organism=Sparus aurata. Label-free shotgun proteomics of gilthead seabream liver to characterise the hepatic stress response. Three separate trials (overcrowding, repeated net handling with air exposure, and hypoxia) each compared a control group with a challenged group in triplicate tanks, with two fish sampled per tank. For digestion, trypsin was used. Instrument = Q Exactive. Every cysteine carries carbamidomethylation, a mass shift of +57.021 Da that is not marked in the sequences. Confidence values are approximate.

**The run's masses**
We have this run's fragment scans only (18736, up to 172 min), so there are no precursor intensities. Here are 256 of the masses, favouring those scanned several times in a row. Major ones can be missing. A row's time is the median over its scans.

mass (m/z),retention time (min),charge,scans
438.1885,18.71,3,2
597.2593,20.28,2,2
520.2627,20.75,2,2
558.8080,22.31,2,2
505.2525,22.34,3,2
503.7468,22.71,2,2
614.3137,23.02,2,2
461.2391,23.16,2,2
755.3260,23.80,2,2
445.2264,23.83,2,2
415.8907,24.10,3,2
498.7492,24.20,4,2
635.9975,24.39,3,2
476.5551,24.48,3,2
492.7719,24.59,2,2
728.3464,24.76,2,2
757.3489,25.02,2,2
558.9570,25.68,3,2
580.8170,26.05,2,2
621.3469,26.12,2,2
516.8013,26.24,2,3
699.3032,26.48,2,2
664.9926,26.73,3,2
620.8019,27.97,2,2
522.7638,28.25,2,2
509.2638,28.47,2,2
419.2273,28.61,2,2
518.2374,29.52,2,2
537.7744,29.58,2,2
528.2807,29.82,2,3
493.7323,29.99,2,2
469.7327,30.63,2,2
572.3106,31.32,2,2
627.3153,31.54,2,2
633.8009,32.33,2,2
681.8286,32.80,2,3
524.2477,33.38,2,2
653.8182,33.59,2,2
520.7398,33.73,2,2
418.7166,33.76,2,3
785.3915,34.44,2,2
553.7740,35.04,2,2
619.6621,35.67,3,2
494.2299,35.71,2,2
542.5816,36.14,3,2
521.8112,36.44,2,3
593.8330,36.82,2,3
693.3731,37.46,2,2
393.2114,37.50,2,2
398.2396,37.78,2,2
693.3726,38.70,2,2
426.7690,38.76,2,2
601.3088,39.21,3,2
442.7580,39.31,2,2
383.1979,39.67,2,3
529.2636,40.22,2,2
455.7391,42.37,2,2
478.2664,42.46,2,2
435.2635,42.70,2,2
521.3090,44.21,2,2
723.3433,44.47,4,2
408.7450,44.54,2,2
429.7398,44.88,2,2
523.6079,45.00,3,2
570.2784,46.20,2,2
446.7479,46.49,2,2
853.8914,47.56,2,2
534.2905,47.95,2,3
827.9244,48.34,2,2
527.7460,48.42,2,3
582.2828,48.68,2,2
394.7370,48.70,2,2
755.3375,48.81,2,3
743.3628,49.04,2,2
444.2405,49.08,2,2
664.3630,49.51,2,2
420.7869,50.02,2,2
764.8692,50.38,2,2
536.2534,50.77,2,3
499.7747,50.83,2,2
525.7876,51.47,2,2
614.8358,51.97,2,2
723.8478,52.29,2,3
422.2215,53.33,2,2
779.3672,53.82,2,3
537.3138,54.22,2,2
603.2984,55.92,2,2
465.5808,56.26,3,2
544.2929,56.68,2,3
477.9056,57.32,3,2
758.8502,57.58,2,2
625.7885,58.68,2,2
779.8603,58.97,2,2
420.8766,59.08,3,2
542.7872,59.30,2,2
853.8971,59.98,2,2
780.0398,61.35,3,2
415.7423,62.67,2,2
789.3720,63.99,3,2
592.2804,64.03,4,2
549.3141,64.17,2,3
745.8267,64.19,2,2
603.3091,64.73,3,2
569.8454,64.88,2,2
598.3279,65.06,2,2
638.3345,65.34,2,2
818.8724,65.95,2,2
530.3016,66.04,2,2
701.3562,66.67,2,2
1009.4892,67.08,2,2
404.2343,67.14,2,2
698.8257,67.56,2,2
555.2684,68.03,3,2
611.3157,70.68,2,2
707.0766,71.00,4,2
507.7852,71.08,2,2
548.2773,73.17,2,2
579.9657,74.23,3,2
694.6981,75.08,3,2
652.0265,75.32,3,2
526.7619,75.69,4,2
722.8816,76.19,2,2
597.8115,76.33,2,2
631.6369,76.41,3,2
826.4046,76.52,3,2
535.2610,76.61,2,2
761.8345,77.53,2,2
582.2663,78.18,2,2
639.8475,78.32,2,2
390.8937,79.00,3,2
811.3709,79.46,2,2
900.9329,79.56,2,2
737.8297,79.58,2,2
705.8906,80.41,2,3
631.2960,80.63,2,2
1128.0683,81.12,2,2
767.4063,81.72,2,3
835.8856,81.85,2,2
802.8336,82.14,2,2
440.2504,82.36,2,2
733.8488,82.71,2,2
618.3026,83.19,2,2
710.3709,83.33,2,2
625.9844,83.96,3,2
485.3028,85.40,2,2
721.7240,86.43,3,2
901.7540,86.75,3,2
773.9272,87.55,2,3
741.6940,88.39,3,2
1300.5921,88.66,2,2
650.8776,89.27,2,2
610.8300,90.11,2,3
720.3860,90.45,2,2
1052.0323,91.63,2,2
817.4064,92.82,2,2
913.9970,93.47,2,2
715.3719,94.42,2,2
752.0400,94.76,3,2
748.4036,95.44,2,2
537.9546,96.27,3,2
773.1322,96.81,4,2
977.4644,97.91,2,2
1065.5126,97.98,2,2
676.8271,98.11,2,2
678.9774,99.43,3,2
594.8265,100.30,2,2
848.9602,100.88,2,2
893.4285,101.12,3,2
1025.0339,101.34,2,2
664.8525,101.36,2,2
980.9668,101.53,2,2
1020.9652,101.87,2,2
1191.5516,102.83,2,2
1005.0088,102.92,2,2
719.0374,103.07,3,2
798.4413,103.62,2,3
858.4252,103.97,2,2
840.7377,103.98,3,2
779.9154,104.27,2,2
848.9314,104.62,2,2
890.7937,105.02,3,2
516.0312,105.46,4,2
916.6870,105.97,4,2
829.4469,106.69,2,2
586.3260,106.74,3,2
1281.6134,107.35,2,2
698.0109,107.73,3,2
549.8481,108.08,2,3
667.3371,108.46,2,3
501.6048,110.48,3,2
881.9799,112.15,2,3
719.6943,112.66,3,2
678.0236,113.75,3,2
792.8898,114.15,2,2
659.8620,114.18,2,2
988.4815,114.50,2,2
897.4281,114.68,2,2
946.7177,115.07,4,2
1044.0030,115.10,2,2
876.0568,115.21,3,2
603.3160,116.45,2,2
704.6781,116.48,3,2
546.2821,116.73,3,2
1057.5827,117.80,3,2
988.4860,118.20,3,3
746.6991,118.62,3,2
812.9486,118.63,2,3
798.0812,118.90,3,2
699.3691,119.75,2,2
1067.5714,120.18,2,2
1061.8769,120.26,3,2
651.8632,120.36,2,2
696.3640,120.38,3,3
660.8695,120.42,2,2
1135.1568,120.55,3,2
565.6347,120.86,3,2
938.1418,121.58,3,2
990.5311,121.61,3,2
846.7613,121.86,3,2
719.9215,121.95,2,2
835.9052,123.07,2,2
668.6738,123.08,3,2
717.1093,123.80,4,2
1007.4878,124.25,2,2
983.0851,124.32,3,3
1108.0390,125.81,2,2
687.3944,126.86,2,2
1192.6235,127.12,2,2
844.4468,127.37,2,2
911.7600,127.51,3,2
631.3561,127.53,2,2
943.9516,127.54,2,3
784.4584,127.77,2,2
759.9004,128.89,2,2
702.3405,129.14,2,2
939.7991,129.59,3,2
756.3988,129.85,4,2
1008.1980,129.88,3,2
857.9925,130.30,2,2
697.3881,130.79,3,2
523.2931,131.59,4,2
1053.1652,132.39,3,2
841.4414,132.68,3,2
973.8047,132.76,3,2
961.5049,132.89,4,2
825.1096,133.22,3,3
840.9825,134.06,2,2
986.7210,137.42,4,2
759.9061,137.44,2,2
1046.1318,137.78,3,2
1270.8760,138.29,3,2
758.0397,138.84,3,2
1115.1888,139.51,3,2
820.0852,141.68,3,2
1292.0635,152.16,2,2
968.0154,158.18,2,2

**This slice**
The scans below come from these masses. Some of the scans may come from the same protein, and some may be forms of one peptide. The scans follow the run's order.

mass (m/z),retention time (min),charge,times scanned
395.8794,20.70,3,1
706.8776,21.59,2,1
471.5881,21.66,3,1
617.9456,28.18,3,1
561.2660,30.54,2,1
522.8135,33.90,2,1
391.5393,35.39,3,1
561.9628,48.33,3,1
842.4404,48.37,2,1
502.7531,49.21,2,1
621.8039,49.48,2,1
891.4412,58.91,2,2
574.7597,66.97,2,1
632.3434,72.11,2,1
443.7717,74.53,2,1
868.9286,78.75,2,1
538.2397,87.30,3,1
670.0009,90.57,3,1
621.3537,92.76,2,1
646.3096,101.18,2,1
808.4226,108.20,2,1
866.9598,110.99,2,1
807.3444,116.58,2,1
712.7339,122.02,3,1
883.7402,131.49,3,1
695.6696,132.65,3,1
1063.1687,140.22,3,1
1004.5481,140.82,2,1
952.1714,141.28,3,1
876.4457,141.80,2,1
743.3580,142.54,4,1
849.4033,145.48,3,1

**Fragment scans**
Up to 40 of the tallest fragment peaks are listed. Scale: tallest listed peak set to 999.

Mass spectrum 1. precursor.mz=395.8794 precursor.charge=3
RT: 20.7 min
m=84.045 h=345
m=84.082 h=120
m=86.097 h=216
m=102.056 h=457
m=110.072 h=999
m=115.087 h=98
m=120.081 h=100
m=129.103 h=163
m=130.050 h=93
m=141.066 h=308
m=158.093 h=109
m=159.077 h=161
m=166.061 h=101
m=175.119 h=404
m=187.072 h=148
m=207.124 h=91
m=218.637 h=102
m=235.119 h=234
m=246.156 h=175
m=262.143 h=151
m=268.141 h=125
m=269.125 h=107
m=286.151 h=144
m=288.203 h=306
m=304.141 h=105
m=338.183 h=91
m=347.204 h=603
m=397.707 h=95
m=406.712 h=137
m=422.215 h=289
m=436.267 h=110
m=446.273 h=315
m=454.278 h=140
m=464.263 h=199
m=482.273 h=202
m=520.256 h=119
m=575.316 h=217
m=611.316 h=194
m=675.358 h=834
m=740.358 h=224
Peaks accounted for:
175.119 y1 +R
246.156 y2 +A
347.204 y3 +T
446.273 y4 +V
575.316 y5 +E
286.151 b2 +ER
482.273 b4 +PV
611.316 b5 +E
740.358 b6 +E
158.093 y1-17
268.141 b2-18
269.125 b2-17
464.263 b4-18
102.056 a1
454.278 a4
84.045 imm. E-18
Top hit: ERPVEEVTAR
Probability correct: 99%
Other contenders: none
Protein: MICOS complex subunit MIC60 (IMMT, A0A671VUM2)

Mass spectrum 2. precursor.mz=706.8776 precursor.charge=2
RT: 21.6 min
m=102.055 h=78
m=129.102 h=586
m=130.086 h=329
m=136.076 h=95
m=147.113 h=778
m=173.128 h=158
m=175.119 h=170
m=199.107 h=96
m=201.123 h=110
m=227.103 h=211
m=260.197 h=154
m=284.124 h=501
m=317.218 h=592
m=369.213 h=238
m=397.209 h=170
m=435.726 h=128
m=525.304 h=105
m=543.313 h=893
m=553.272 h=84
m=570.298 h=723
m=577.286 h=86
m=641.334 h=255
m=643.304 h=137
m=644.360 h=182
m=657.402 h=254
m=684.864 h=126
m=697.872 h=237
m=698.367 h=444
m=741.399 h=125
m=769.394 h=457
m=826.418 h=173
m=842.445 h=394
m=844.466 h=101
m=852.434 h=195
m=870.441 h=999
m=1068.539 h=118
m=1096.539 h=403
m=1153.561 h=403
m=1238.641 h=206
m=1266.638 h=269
Peaks accounted for:
147.113 y1 +K
260.197 y2 +L
317.218 y3 +G
543.313 y5 +PE
644.360 y6 +T
570.298 b5
641.334 b6 +A
769.394 b7 +Q
870.441 b8 +T
435.726 b8(2+)
1096.539 b10 +PE
1153.561 b11 +G
577.286 b11(2+)
1266.638 b12 +L
129.102 y1-18
130.086 y1-17
525.304 y5-18
1068.539 y10-18
1238.641 y12-18
553.272 b5-17
852.434 b8-18
741.399 a7
842.445 a8
697.872 precursor-18(2+)
698.367 precursor-17(2+)
199.107 int TP
227.103 int PE
284.124 int PEG
397.209 int PEGL
102.055 imm. E
Top hit: RAVQDAQTPEGLK
Probability correct: 99%
Other contenders: none
Protein: IQ motif containing GTPase activating protein 2 (IQGAP2, A0A671TM12)

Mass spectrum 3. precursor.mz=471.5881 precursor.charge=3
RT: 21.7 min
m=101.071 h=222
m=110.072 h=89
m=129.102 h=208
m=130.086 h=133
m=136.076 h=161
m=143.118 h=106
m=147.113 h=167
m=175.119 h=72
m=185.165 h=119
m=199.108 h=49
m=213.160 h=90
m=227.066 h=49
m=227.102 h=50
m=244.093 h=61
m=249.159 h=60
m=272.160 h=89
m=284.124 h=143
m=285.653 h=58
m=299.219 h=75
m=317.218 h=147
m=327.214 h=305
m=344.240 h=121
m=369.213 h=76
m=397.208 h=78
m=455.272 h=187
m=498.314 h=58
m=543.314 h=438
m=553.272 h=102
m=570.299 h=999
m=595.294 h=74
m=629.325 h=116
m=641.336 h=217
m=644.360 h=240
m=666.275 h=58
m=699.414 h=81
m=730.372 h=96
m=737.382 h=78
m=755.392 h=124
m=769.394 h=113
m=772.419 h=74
The same neutral mass as scan 2, in a different charge state and at about the same time. Shared peaks include scan 2's b5, b6, b7, y1, y3, y5 and y6.
Peaks accounted for:
147.113 y1 +K
317.218 y3 +GL
543.314 y5 +PE
272.160 y5(2+)
644.360 y6 +T
772.419 y7 +Q
327.214 b3 +RAV
455.272 b4 +Q
570.299 b5 +D
285.653 b5(2+)
641.336 b6 +A
769.394 b7 +Q
129.102 y1-18
130.086 y1-17
755.392 y7-17
553.272 b5-17
299.219 a3
199.108 int TP
227.102 int PE
244.093 int QD
284.124 int PEG
397.208 int PEGL
101.071 imm. Q
Top hit: RAVQDAQTPEGLK
Probability correct: 99%
Other contenders: none
Protein: IQ motif containing GTPase activating protein 2 (IQGAP2, A0A671TM12)

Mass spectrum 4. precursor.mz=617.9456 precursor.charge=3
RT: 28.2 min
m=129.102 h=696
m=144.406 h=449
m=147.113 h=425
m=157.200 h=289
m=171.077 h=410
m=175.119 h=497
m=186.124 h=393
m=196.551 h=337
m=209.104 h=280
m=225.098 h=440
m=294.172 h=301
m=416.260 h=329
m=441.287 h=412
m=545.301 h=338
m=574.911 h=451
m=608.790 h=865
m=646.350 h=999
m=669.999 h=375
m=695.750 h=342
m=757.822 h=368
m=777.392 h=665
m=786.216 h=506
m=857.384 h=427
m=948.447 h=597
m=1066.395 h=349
Peaks accounted for: no ion series assigned
Top hit: no peptide assigned

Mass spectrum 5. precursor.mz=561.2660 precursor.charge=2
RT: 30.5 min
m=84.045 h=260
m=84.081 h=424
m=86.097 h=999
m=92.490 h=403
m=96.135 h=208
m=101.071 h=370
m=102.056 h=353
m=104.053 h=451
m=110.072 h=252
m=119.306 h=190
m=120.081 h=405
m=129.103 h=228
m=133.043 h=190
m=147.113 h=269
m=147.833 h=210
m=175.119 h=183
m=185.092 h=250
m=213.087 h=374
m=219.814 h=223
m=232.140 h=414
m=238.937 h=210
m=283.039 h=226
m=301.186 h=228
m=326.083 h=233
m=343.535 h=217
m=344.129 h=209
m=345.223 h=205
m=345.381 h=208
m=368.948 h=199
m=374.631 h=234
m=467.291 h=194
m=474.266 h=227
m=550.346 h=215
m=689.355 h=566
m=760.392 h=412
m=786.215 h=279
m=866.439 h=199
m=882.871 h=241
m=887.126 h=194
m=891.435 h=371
Peaks accounted for:
175.119 y1 +R
232.140 y2 +G
345.223 y3 +L
474.266 y4 +E
689.355 y6 +NT
760.392 y7 +A
891.435 y8 +M
213.087 b2-18
344.129 b3-18
102.056 a1
84.045 imm. E-18
86.097 imm. L/I
104.053 imm. M
Top hit: ETMANTELGR
Probability correct: 99%
Other contenders: none
Protein: Uridylate-specific endoribonuclease (ENDOU, A0A671TIF3)

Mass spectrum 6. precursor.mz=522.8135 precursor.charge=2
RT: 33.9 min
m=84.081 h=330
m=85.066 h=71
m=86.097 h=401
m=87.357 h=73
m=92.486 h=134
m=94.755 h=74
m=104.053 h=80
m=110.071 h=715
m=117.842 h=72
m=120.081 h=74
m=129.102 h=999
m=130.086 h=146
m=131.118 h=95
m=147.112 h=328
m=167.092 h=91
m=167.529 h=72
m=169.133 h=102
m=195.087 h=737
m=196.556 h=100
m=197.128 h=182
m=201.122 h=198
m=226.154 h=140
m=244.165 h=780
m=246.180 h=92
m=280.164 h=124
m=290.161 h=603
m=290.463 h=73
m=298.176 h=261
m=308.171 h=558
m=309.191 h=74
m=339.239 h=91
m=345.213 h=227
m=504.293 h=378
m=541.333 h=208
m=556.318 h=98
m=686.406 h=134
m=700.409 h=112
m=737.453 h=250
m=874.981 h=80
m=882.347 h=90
Peaks accounted for:
147.112 y1 +K
244.165 y2 +P
345.213 y3 +T
541.333 y5 +PV
737.453 y7 +PV
195.087 b2 +HG
308.171 b3 +I
504.293 b5 +PV
700.409 b7 +PV
129.102 y1-18
130.086 y1-17
226.154 y2-18
290.161 b3-18
167.092 a2
169.133 int PV-28
197.128 int PV
201.122 int VT
280.164 int PVT-18
298.176 int PVT
84.081 imm. K-17
86.097 imm. L/I
110.071 imm. H
Top hit: HGIPVPVTPK
Probability correct: 99%
Other contenders: none
Protein: Argininosuccinate synthase (ASS1, A0A671YST2)

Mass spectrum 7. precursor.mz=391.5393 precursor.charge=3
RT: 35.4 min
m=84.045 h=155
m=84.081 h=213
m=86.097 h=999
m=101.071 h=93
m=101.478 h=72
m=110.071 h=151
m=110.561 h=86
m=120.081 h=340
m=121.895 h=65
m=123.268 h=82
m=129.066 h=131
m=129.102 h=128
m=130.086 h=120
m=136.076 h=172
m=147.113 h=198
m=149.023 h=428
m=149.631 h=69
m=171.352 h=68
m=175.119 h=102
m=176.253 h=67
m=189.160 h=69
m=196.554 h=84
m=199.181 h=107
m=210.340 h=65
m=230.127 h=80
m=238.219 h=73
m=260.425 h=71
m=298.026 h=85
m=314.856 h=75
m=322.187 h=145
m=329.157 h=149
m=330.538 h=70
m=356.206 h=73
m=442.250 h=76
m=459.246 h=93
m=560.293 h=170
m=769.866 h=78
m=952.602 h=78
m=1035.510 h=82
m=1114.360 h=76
Peaks accounted for:
175.119 y1 +R
322.187 y2 +F
459.246 y3 +H
230.127 y3(2+)
560.293 y4 +T
199.181 a2
84.045 imm. E-18
86.097 imm. L/I
101.071 imm. Q
110.071 imm. H
120.081 imm. F
Top hit: LLEQETHFR
Probability correct: 90%
Other contenders: none
Protein: MICOS complex subunit MIC60 (IMMT, A0A671VUM2)

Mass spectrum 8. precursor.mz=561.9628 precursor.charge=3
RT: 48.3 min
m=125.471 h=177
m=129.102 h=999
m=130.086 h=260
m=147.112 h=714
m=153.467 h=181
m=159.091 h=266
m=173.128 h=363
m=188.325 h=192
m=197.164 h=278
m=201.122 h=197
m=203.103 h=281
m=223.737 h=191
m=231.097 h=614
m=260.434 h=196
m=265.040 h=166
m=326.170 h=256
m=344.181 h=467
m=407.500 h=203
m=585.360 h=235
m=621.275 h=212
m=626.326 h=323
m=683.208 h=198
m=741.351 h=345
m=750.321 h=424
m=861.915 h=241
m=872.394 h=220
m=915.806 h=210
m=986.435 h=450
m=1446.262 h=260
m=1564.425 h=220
Peaks accounted for:
147.112 y1 +K
626.326 y5
741.351 y6 +D
872.394 y7 +M
986.435 y8 +N
585.360 b5
129.102 y1-18
130.086 y1-17
326.170 int LTE-18
344.181 int LTE
Top hit: KLTEIINMDHENVK
Probability correct: 90%
Other contenders: none
Protein: Glycerol-3-phosphate dehydrogenase [NAD(+)] (GPD1, A0A671W6R1)

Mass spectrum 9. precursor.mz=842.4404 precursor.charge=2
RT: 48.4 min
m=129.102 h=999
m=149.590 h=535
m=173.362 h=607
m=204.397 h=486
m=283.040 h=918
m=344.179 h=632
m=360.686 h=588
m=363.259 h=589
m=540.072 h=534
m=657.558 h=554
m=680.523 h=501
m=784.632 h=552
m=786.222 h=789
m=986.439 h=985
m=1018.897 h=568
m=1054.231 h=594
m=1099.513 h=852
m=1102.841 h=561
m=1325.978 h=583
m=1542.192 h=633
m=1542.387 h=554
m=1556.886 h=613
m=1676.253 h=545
Peaks accounted for:
986.439 y8
1099.513 y9 +I
129.102 y1-18
Top hit: KLTEIINMDHENVK
Probability correct: 60%
Other contenders: another sequence or form (40%)
Protein: Glycerol-3-phosphate dehydrogenase [NAD(+)] (GPD1, A0A671W6R1), if the peptide is right

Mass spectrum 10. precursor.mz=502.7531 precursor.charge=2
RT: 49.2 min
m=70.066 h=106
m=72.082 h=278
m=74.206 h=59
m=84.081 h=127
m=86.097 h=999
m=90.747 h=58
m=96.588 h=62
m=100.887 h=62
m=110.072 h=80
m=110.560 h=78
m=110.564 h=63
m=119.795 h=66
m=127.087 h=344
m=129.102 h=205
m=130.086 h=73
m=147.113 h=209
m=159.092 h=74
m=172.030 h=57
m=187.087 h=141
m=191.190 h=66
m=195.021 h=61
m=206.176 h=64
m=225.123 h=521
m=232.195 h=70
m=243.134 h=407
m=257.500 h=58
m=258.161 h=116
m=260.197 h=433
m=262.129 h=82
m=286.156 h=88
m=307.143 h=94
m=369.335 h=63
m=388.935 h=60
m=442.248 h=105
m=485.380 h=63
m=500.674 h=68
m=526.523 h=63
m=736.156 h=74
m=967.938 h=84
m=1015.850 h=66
Peaks accounted for: no ion series assigned
Top hit: no confident match

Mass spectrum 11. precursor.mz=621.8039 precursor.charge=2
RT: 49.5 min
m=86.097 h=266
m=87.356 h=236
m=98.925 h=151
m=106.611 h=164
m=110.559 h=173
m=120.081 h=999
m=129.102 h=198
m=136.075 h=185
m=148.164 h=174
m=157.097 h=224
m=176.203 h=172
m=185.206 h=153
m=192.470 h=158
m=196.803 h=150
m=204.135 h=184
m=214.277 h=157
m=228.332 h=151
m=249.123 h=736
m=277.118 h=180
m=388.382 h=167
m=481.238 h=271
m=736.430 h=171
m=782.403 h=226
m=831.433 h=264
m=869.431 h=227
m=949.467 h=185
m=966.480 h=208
Peaks accounted for:
204.135 y2 +GK
481.238 y4 +NY
782.403 y7 +TSI
869.431 y8 +S
966.480 y9 +P
277.118 b2 +FE
129.102 y1-18
949.467 y9-17
249.123 a2
86.097 imm. L/I
120.081 imm. F
136.075 imm. Y
Top hit: FEPSTSINYGK
Probability correct: 99%
Other contenders: none
Protein: Aconitate hydratase, mitochondrial (ACO2, A0A671VX76)

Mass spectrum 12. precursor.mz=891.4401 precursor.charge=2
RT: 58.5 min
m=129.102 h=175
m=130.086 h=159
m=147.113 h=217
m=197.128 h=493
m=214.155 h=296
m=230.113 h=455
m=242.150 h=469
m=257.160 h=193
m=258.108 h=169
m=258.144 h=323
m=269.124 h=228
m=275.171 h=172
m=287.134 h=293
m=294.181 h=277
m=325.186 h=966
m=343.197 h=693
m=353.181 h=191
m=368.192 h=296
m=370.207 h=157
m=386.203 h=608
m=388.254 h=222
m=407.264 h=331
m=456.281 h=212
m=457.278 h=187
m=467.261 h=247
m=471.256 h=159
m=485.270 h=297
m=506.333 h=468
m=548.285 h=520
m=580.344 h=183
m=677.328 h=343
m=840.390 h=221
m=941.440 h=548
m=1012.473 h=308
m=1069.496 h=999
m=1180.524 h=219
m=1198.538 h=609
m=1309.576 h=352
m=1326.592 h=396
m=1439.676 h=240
Peaks accounted for:
147.113 y1 +K
275.171 y2 +Q
388.254 y3 +I
548.285 y4 +C
677.328 y5 +E
840.390 y6 +Y
941.440 y7 +T
1012.473 y8 +A
1069.496 y9 +G
1198.538 y10 +E
1326.592 y11 +Q
1439.676 y12 +L
343.197 b3 +ITQ
456.281 b4 +L
129.102 y1-18
130.086 y1-17
257.160 y2-18
258.144 y2-17
1180.524 y10-18
1309.576 y11-17
197.128 b2-18
325.186 b3-18
214.155 int QL-28
230.113 int TQ
242.150 int QL
258.108 int QE
370.207 int QLQ
471.256 int TQLQ
Top hit: ITQLQEGATYECIQK
Probability correct: 75%
Other contenders: another sequence or form (25%)

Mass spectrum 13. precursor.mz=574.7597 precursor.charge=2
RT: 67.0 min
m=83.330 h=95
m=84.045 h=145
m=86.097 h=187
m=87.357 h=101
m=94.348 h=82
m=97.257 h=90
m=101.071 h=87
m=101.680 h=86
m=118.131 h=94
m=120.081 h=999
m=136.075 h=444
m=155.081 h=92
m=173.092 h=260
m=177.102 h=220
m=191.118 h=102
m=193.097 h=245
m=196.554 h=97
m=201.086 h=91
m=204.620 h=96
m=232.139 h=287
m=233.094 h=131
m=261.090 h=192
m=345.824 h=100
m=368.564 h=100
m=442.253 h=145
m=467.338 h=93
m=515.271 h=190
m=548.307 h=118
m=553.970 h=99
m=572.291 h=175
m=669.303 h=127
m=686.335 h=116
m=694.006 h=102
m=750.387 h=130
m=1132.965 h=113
Peaks accounted for:
232.139 y2 +GR
515.271 y4 +PW
572.291 y5 +G
686.335 y6 +N
201.086 b2 +EA
669.303 y6-17
173.092 a2
84.045 imm. E-18
120.081 imm. F
Top hit: EAFDNGPWGR
Probability correct: 99%
Other contenders: none
Protein: 10-formyltetrahydrofolate dehydrogenase (ALDH1L2, A0A671WGF7)

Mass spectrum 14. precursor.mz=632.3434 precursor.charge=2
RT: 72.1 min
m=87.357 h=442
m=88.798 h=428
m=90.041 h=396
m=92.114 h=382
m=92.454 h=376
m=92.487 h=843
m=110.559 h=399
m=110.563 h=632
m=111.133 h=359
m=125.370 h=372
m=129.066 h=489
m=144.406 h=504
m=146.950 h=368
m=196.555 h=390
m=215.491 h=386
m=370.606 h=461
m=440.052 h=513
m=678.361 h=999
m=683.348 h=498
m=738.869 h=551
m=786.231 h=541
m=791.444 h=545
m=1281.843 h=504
Peaks accounted for:
678.361 y6
791.444 y7 +L
129.066 b2 +GA
Top hit: GAGTSVLTTLTDK
Probability correct: 90%
Other contenders: none
Protein: Tetraspanin (CD81, A0A671U7Q3)

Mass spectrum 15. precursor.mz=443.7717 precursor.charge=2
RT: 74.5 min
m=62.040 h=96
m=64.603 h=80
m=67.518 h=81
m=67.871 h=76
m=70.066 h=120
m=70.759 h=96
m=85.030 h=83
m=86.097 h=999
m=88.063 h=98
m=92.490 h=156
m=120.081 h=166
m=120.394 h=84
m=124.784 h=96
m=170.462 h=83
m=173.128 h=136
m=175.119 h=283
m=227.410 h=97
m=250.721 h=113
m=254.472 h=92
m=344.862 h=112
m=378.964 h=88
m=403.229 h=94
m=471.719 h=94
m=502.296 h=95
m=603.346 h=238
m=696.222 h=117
Peaks accounted for:
175.119 y1 +R
403.229 y3 +LD
502.296 y4 +V
603.346 y5 +T
86.097 imm. L/I
Top hit: LGLTVLDR
Probability correct: 98%
Other contenders: none
Protein: STEAP family member 4 (STEAP4, A0A671TTR3)

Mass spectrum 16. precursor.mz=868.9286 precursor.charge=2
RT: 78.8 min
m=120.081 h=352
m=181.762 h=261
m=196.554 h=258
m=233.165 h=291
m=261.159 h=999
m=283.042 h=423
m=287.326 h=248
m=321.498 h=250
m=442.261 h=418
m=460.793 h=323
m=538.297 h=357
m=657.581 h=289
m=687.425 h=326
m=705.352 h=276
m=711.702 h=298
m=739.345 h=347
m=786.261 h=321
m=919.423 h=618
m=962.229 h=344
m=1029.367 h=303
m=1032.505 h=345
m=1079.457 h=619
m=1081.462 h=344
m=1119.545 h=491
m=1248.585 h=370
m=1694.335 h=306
Peaks accounted for:
538.297 y4
919.423 y7 +HDE
1032.505 y8 +I
1119.545 y9 +S
1248.585 y10 +E
261.159 b2 +LF
705.352 b6
233.165 a2
120.081 imm. F
Top hit: LFVEESIHDEYISR
Probability correct: 90%
Other contenders: none
Protein: 10-formyltetrahydrofolate dehydrogenase (ALDH1L2, A0A671WGF7)

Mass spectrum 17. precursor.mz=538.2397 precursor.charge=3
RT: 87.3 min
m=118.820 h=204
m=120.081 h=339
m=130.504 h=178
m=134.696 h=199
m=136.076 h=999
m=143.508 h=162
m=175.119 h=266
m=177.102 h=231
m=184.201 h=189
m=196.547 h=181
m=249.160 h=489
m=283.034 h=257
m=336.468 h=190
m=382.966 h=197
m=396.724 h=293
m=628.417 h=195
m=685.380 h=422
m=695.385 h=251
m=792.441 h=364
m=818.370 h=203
Peaks accounted for: no ion series assigned
Top hit: none found

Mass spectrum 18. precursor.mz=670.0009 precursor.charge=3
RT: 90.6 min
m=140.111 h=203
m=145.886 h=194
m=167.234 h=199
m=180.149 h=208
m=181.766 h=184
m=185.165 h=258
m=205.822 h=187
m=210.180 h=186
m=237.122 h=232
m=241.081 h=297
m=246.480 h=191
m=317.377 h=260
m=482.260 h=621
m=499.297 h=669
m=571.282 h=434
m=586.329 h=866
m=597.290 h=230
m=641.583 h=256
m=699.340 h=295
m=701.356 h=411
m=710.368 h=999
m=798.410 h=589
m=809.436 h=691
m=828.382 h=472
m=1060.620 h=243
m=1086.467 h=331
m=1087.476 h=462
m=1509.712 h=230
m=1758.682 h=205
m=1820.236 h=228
Peaks accounted for:
482.260 y4
597.290 y5 +D
710.368 y6 +I
809.436 y7 +V
571.282 b5
699.340 b6 +Q
828.382 b7 +E
1086.467 b9 +EE
1509.712 b13-17
Top hit: LRGEDQEEELVIDYATK
Probability correct: 99%
Other contenders: none
Protein: 10-formyltetrahydrofolate dehydrogenase (ALDH1L2, A0A671WGF7)

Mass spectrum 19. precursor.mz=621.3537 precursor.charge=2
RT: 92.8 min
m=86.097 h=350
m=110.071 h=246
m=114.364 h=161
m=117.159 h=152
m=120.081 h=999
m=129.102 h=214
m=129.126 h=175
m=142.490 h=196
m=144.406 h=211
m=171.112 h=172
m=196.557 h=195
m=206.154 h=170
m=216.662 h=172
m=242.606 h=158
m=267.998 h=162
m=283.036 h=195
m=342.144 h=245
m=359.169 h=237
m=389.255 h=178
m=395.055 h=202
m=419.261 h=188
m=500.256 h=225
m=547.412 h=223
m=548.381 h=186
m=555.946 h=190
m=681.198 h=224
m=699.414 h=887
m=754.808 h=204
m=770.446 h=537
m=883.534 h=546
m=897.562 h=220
Peaks accounted for:
699.414 y6
770.446 y7 +A
883.534 y8 +L
359.169 b3 +NPF
342.144 b3-17
86.097 imm. L/I
120.081 imm. F
Top hit: NPFLAPVTLNR
Probability correct: 90%
Other contenders: none
Protein: NADPH--cytochrome P450 reductase (POR, A0A671WZZ0)

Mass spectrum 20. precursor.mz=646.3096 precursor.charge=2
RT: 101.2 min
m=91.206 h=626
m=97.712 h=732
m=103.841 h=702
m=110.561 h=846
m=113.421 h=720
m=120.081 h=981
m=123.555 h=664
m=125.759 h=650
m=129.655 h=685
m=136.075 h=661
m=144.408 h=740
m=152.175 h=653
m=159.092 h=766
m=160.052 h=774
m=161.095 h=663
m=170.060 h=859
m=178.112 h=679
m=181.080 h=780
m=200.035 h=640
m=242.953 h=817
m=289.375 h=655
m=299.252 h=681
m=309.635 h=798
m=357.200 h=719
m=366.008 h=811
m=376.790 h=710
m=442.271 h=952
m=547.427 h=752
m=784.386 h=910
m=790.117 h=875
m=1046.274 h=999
Peaks accounted for: no ion series assigned
Top hit: no peptide assigned

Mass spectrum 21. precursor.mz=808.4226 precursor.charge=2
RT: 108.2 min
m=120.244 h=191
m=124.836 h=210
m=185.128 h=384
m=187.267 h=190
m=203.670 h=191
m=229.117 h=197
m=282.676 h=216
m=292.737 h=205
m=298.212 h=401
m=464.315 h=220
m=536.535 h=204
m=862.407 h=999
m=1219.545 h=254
Peaks accounted for:
862.407 y8
1219.545 y11 +DLE
185.128 b2 +AI
298.212 b3 +L
229.117 int DL
Top hit: AILVDLEPGTMDSVR
Probability correct: 70%
Other contenders: ALLVDLEPGTMDSVR (15%)
These differ only by I and L, which have the same mass.
Protein: Tubulin beta chain (LOC115573180, A0A671Y5C3)

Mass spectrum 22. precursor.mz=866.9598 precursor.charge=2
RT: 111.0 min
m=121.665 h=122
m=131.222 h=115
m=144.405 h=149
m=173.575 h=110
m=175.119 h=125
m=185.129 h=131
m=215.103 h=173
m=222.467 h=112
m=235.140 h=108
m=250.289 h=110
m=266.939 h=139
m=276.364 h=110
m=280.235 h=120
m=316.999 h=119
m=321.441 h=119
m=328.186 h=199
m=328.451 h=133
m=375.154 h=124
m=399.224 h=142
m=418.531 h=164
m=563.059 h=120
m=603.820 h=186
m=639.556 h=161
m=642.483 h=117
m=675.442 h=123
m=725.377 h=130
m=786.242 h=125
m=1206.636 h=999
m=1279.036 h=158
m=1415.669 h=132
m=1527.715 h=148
Peaks accounted for:
175.119 y1 +R
725.377 y5
1206.636 y10
603.820 y10(2+)
215.103 b2 +VD
328.186 b3 +L
399.224 b4 +A
Top hit: VDLAQPAEAIHNWIR
Probability correct: 90%
Other contenders: none
Protein: 10-formyltetrahydrofolate dehydrogenase (ALDH1L2, A0A671WGF7)

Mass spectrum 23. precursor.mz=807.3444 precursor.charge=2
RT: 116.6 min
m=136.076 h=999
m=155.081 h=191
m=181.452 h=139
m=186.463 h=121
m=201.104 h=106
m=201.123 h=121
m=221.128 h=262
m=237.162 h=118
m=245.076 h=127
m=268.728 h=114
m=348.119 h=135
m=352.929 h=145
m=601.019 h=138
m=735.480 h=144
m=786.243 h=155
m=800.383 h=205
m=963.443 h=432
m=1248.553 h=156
Peaks accounted for:
800.383 y6
963.443 y7 +Y
1248.553 y10 +GPM
348.119 b3-18
155.081 int GP
245.076 int DE
136.076 imm. Y
Top hit: DSYGPMYFDEYVK
Probability correct: 90%
Other contenders: none
Protein: Retinol dehydrogenase 1 (rdh1, A0A671YT31)

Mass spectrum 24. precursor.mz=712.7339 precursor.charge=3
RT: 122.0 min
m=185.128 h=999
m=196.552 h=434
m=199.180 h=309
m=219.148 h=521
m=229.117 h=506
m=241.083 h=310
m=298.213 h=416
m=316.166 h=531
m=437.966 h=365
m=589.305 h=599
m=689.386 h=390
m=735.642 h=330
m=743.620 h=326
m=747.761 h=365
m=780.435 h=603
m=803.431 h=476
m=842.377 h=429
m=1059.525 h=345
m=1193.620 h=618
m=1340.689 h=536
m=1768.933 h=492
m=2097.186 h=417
Peaks accounted for:
780.435 y6
1193.620 y10
1340.689 y11 +F
185.128 b2 +LA
298.213 b3 +I
Top hit: LAIIGQSLFGQEVYSNLRK
Probability correct: 90%
Other contenders: none
Protein: 10-formyltetrahydrofolate dehydrogenase (ALDH1L2, A0A671WGF7)

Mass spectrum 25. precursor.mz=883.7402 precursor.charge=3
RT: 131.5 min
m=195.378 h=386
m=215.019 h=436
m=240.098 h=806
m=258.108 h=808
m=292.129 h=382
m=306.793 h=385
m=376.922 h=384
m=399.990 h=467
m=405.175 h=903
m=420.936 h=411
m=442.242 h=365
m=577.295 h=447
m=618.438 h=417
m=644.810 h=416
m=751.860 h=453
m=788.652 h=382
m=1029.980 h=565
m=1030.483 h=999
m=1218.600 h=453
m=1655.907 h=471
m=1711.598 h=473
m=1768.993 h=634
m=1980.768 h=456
Peaks accounted for:
577.295 y5
1218.600 y12
751.860 y14(2+) +HF
1029.980 y19(2+)
258.108 b2 +EQ
405.175 b3 +F
240.098 b2-18
1030.483 y19(2+) 13C
Top hit: EQFWPAVCEHFGVEALGDDSSIR
Probability correct: 90%
Other contenders: none
Protein: NADPH--cytochrome P450 reductase (POR, A0A671WZZ0)

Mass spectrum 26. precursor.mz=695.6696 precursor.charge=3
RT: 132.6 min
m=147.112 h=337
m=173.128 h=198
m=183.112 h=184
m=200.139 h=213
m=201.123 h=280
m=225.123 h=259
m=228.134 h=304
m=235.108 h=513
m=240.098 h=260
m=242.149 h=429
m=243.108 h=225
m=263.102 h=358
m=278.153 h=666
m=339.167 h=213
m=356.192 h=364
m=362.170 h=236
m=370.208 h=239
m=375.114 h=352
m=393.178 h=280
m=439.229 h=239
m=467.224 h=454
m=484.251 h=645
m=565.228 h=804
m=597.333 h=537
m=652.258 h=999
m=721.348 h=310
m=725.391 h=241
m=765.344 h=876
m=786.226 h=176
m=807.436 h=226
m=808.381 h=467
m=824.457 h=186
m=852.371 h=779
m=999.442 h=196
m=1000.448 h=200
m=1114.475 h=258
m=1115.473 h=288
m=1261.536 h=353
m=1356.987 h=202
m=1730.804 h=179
Peaks accounted for:
147.112 y1 +K
278.153 y2 +M
393.178 y3 +D
565.228 y5 +GD
652.258 y6 +S
765.344 y7 +L
852.371 y8 +S
999.442 y9 +F
1114.475 y10 +D
1261.536 y11 +F
242.149 b2 +IQ
370.208 b3 +Q
484.251 b4 +N
597.333 b5 +L
725.391 b6 +Q
824.457 b7 +V
225.123 b2-17
467.224 b4-17
807.436 b7-17
173.128 int SL-28
183.112 int SL-18
200.139 int NL-28
201.123 int SL
228.134 int NL
235.108 int FS
243.108 int QN
263.102 int FD
356.192 int QNL
362.170 int VFD
375.114 int SGDD
1000.448 y9 13C
1115.473 y10 13C
Top hit: IQQNLQVFDFSLSGDDMK
Probability correct: 99%
Other contenders: none
Protein: alcohol dehydrogenase (NADP(+)) (akr1a1a, A0A671VS04)

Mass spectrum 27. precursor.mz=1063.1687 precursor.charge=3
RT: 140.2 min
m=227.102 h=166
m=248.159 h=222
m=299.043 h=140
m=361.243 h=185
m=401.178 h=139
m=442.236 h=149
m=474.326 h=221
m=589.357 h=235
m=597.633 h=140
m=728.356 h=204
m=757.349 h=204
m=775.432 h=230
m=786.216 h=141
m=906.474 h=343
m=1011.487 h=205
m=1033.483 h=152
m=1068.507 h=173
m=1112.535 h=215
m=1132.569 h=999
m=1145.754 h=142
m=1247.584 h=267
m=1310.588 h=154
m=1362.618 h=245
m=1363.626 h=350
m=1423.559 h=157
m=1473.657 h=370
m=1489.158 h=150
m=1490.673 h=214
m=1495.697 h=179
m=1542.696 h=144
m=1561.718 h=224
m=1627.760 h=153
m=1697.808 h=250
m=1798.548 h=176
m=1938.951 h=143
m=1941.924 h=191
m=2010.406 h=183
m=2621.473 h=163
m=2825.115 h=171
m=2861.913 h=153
Peaks accounted for:
248.159 y2 +TK
361.243 y3 +L
474.326 y4 +L
589.357 y5 +D
775.432 y6 +W
906.474 y7 +M
1132.569 y9 +PE
1247.584 y10 +D
1362.618 y11 +D
1490.673 y12 +Q
1561.718 y13 +A
728.356 b6
1011.487 b8 +PW
1112.535 b9 +T
757.349 b13(2+)
1697.808 b15 +LA
1473.657 y12-17
227.102 int PE
401.178 int EDR
1363.626 y11 13C
Top hit: IVDEDRPWTGQESLAQDDPEMWDLLTK
Probability correct: 99%
Other contenders: none
Protein: Serine hydroxymethyltransferase (SHMT2, A0A671XUY7)

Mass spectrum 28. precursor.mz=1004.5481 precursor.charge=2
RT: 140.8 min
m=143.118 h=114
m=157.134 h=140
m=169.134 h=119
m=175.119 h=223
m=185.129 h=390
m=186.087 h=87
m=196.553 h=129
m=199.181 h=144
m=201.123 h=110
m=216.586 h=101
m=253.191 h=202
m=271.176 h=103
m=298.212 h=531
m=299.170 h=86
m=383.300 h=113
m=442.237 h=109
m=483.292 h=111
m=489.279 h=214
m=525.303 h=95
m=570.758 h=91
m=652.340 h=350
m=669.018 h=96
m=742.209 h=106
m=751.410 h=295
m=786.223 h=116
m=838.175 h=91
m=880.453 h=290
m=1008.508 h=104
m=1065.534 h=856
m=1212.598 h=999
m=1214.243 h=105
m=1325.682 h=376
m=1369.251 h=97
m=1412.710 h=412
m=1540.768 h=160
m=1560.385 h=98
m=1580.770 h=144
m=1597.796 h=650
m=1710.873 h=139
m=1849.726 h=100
Against scan 24, this peptide measures about 128.10 Da lighter. Recurring here: that scan's b2 and b3. Moved by the same mass: that scan's y6 to 652.340 (y5 here), y10 to 1065.534 (y9 here), y11 to 1212.598 (y10 here).
Peaks accounted for:
175.119 y1 +R
489.279 y4 +SNL
652.340 y5 +Y
751.410 y6 +V
880.453 y7 +E
1008.508 y8 +Q
1065.534 y9 +G
1212.598 y10 +F
1325.682 y11 +L
1412.710 y12 +S
1540.768 y13 +Q
1597.796 y14 +G
1710.873 y15 +I
185.129 b2 +LA
298.212 b3 +I
271.176 y2-17
1580.770 y14-17
157.134 a2
186.087 int GQ
201.123 int SL
299.170 int IGQ
Top hit: LAIIGQSLFGQEVYSNLR
Probability correct: 99%
Other contenders: none
Protein: 10-formyltetrahydrofolate dehydrogenase (ALDH1L2, A0A671WGF7)

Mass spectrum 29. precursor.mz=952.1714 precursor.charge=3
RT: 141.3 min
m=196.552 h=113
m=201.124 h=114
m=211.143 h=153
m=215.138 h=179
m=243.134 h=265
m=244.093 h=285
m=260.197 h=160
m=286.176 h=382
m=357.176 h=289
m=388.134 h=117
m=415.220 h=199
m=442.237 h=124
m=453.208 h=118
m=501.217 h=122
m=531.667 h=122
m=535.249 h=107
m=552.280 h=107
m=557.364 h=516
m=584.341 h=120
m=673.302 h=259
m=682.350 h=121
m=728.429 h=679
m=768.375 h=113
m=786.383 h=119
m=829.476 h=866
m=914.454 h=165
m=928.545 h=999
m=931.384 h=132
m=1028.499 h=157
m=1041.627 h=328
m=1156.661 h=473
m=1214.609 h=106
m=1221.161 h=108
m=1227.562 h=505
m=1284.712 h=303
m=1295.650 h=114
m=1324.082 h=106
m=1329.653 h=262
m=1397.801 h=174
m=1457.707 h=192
Peaks accounted for:
260.197 y2 +IK
557.364 y5 +PTV
728.429 y7 +GN
829.476 y8 +T
928.545 y9 +V
1041.627 y10 +I
1156.661 y11 +D
1284.712 y12 +Q
1397.801 y13 +I
286.176 b3 +TAL
415.220 b4 +E
673.302 b6 +EE
786.383 b7 +I
1329.653 b12
1457.707 b13 +Q
768.375 b7-18
201.124 int VT
215.138 int LE-28
243.134 int LE
244.093 int DQ
357.176 int EIN
388.134 int EEE
501.217 int LEEE
Top hit: TALEEEINSKVDQIQDIVTGNPTVIK
Probability correct: 98%
Other contenders: none
Protein: IQ motif containing GTPase activating protein 2 (IQGAP2, A0A671TM12)

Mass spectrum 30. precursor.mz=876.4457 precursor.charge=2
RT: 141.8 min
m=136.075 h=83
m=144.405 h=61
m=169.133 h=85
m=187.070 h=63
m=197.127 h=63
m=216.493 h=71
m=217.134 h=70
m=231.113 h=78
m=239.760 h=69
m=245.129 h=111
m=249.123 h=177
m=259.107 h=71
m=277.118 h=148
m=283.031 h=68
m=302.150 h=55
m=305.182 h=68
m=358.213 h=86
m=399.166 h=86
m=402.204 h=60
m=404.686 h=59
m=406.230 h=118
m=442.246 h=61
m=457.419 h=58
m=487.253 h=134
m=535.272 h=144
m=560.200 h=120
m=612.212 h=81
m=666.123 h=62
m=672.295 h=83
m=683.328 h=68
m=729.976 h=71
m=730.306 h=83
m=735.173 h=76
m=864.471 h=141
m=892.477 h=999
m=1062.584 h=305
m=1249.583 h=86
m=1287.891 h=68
Peaks accounted for:
305.182 y3 +SAK
406.230 y4 +T
535.272 y5 +E
892.477 y8 +PFL
1062.584 y10 +GI
277.118 b2 +EF
259.107 b2-18
560.200 b5-17
672.295 b6-18
730.306 b7-17
249.123 a2
187.070 int AD
217.134 int PF-28
245.129 int PF
358.213 int IPF
487.253 int PFLE
Top hit: EFADNLGIPFLETSAK
Probability correct: 90%
Other contenders: none
Protein: a variant or close relative of RAB1A, member RAS oncogene family b (LOC115596778, A0A671UK56)

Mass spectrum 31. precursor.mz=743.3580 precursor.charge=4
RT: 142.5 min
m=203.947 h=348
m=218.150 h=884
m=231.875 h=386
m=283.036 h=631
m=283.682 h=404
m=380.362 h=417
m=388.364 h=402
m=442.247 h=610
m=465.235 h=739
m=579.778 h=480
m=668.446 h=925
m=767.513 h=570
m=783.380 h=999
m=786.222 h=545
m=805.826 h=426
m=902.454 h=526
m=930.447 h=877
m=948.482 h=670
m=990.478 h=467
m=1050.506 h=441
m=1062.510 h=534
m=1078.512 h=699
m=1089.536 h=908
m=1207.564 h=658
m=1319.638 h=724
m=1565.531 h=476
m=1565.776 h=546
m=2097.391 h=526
Peaks accounted for:
218.150 y2 +AK
990.478 y8
1089.536 y9 +V
1319.638 y11 +TE
1565.776 y13 +VF
783.380 y13(2+)
1078.512 b9
1207.564 b10 +E
930.447 b8-17
465.235 b8-18(2+)
Top hit: QVDRPGFFMEPTVFTEVEDHMFIAK
Probability correct: 90%
Other contenders: none
Protein: 10-formyltetrahydrofolate dehydrogenase (ALDH1L2, A0A671WGF7)

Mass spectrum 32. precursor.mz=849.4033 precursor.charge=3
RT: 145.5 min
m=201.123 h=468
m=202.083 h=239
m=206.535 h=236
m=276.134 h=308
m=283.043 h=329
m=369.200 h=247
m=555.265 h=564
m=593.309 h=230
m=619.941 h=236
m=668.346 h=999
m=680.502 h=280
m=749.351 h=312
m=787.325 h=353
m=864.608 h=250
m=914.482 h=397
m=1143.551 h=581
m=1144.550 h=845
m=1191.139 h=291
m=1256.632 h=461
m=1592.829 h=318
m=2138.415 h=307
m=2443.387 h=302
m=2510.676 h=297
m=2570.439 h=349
Peaks accounted for:
369.200 y3 +HGR
555.265 y5 +GE
668.346 y6 +L
914.482 y8 +FV
1143.551 y11 +GGD
1256.632 y12 +L
201.123 a2
276.134 int FQ
Top hit: DLPSIQDDMFQLGGDFVLGEHGR
Probability correct: 90%
Other contenders: none
Protein: Selenoprotein L (A0A671WFD9)

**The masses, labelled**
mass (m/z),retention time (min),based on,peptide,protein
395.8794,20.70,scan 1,ERPVEEVTAR,IMMT
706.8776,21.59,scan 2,RAVQDAQTPEGLK,IQGAP2
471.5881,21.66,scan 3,RAVQDAQTPEGLK,IQGAP2
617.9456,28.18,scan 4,no label,-
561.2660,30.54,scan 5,ETMANTELGR,ENDOU
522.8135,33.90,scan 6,HGIPVPVTPK,ASS1
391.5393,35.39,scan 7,LLEQETHFR,IMMT
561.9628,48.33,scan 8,KLTEIINMDHENVK,GPD1
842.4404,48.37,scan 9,KLTEIINMDHENVK (uncertain),"GPD1, if the peptide is right"
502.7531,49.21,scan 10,no label,-
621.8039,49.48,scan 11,FEPSTSINYGK,ACO2
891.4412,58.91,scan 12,ITQLQEGATYECIQK (uncertain),-
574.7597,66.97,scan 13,EAFDNGPWGR,ALDH1L2
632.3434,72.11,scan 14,GAGTSVLTTLTDK,CD81
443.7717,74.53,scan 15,LGLTVLDR,STEAP4
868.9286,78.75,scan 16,LFVEESIHDEYISR,ALDH1L2
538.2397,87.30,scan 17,no label,-
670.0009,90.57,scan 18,LRGEDQEEELVIDYATK,ALDH1L2
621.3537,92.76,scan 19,NPFLAPVTLNR,POR
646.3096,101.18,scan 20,no label,-
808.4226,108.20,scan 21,AILVDLEPGTMDSVR (I or L uncertain),Tubulin beta chain (A0A671Y5C3)
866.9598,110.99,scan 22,VDLAQPAEAIHNWIR,ALDH1L2
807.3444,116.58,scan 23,DSYGPMYFDEYVK,rdh1
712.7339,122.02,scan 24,LAIIGQSLFGQEVYSNLRK,ALDH1L2
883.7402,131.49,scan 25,EQFWPAVCEHFGVEALGDDSSIR,POR
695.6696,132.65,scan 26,IQQNLQVFDFSLSGDDMK,akr1a1a
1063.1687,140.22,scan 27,IVDEDRPWTGQESLAQDDPEMWDLLTK,SHMT2
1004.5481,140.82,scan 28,LAIIGQSLFGQEVYSNLR,ALDH1L2
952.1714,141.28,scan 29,TALEEEINSKVDQIQDIVTGNPTVIK,IQGAP2
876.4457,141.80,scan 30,EFADNLGIPFLETSAK,"a variant or close relative of RAB1A, member RAS oncogene family b (A0A671UK56)"
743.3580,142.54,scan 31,QVDRPGFFMEPTVFTEVEDHMFIAK,ALDH1L2
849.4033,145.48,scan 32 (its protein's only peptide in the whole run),DLPSIQDDMFQLGGDFVLGEHGR,Selenoprotein L (A0A671WFD9) (rests on one peptide)

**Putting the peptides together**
- Scans 1 and 7: 2 peptides of MICOS complex subunit MIC60 (IMMT, A0A671VUM2). These scans cover residues 205-214 and 520-528 of its 759 residues.
- Scans 2, 3 and 29: 2 peptides of IQ motif containing GTPase activating protein 2 (IQGAP2, A0A671TM12). These scans cover residues 1030-1055 and 1431-1443 of its 1662 residues.
- Scans 13, 16, 18, 22, 24, 28 and 31: 7 peptides of 10-formyltetrahydrofolate dehydrogenase (ALDH1L2, A0A671WGF7). These scans cover residues 25-43, 233-247, 416-432, 491-500, 734-747 and 799-823 of its 923 residues.
- Scans 19 and 25: 2 peptides of NADPH--cytochrome P450 reductase (POR, A0A671WZZ0). These scans cover residues 224-246 and 283-293 of its 680 residues.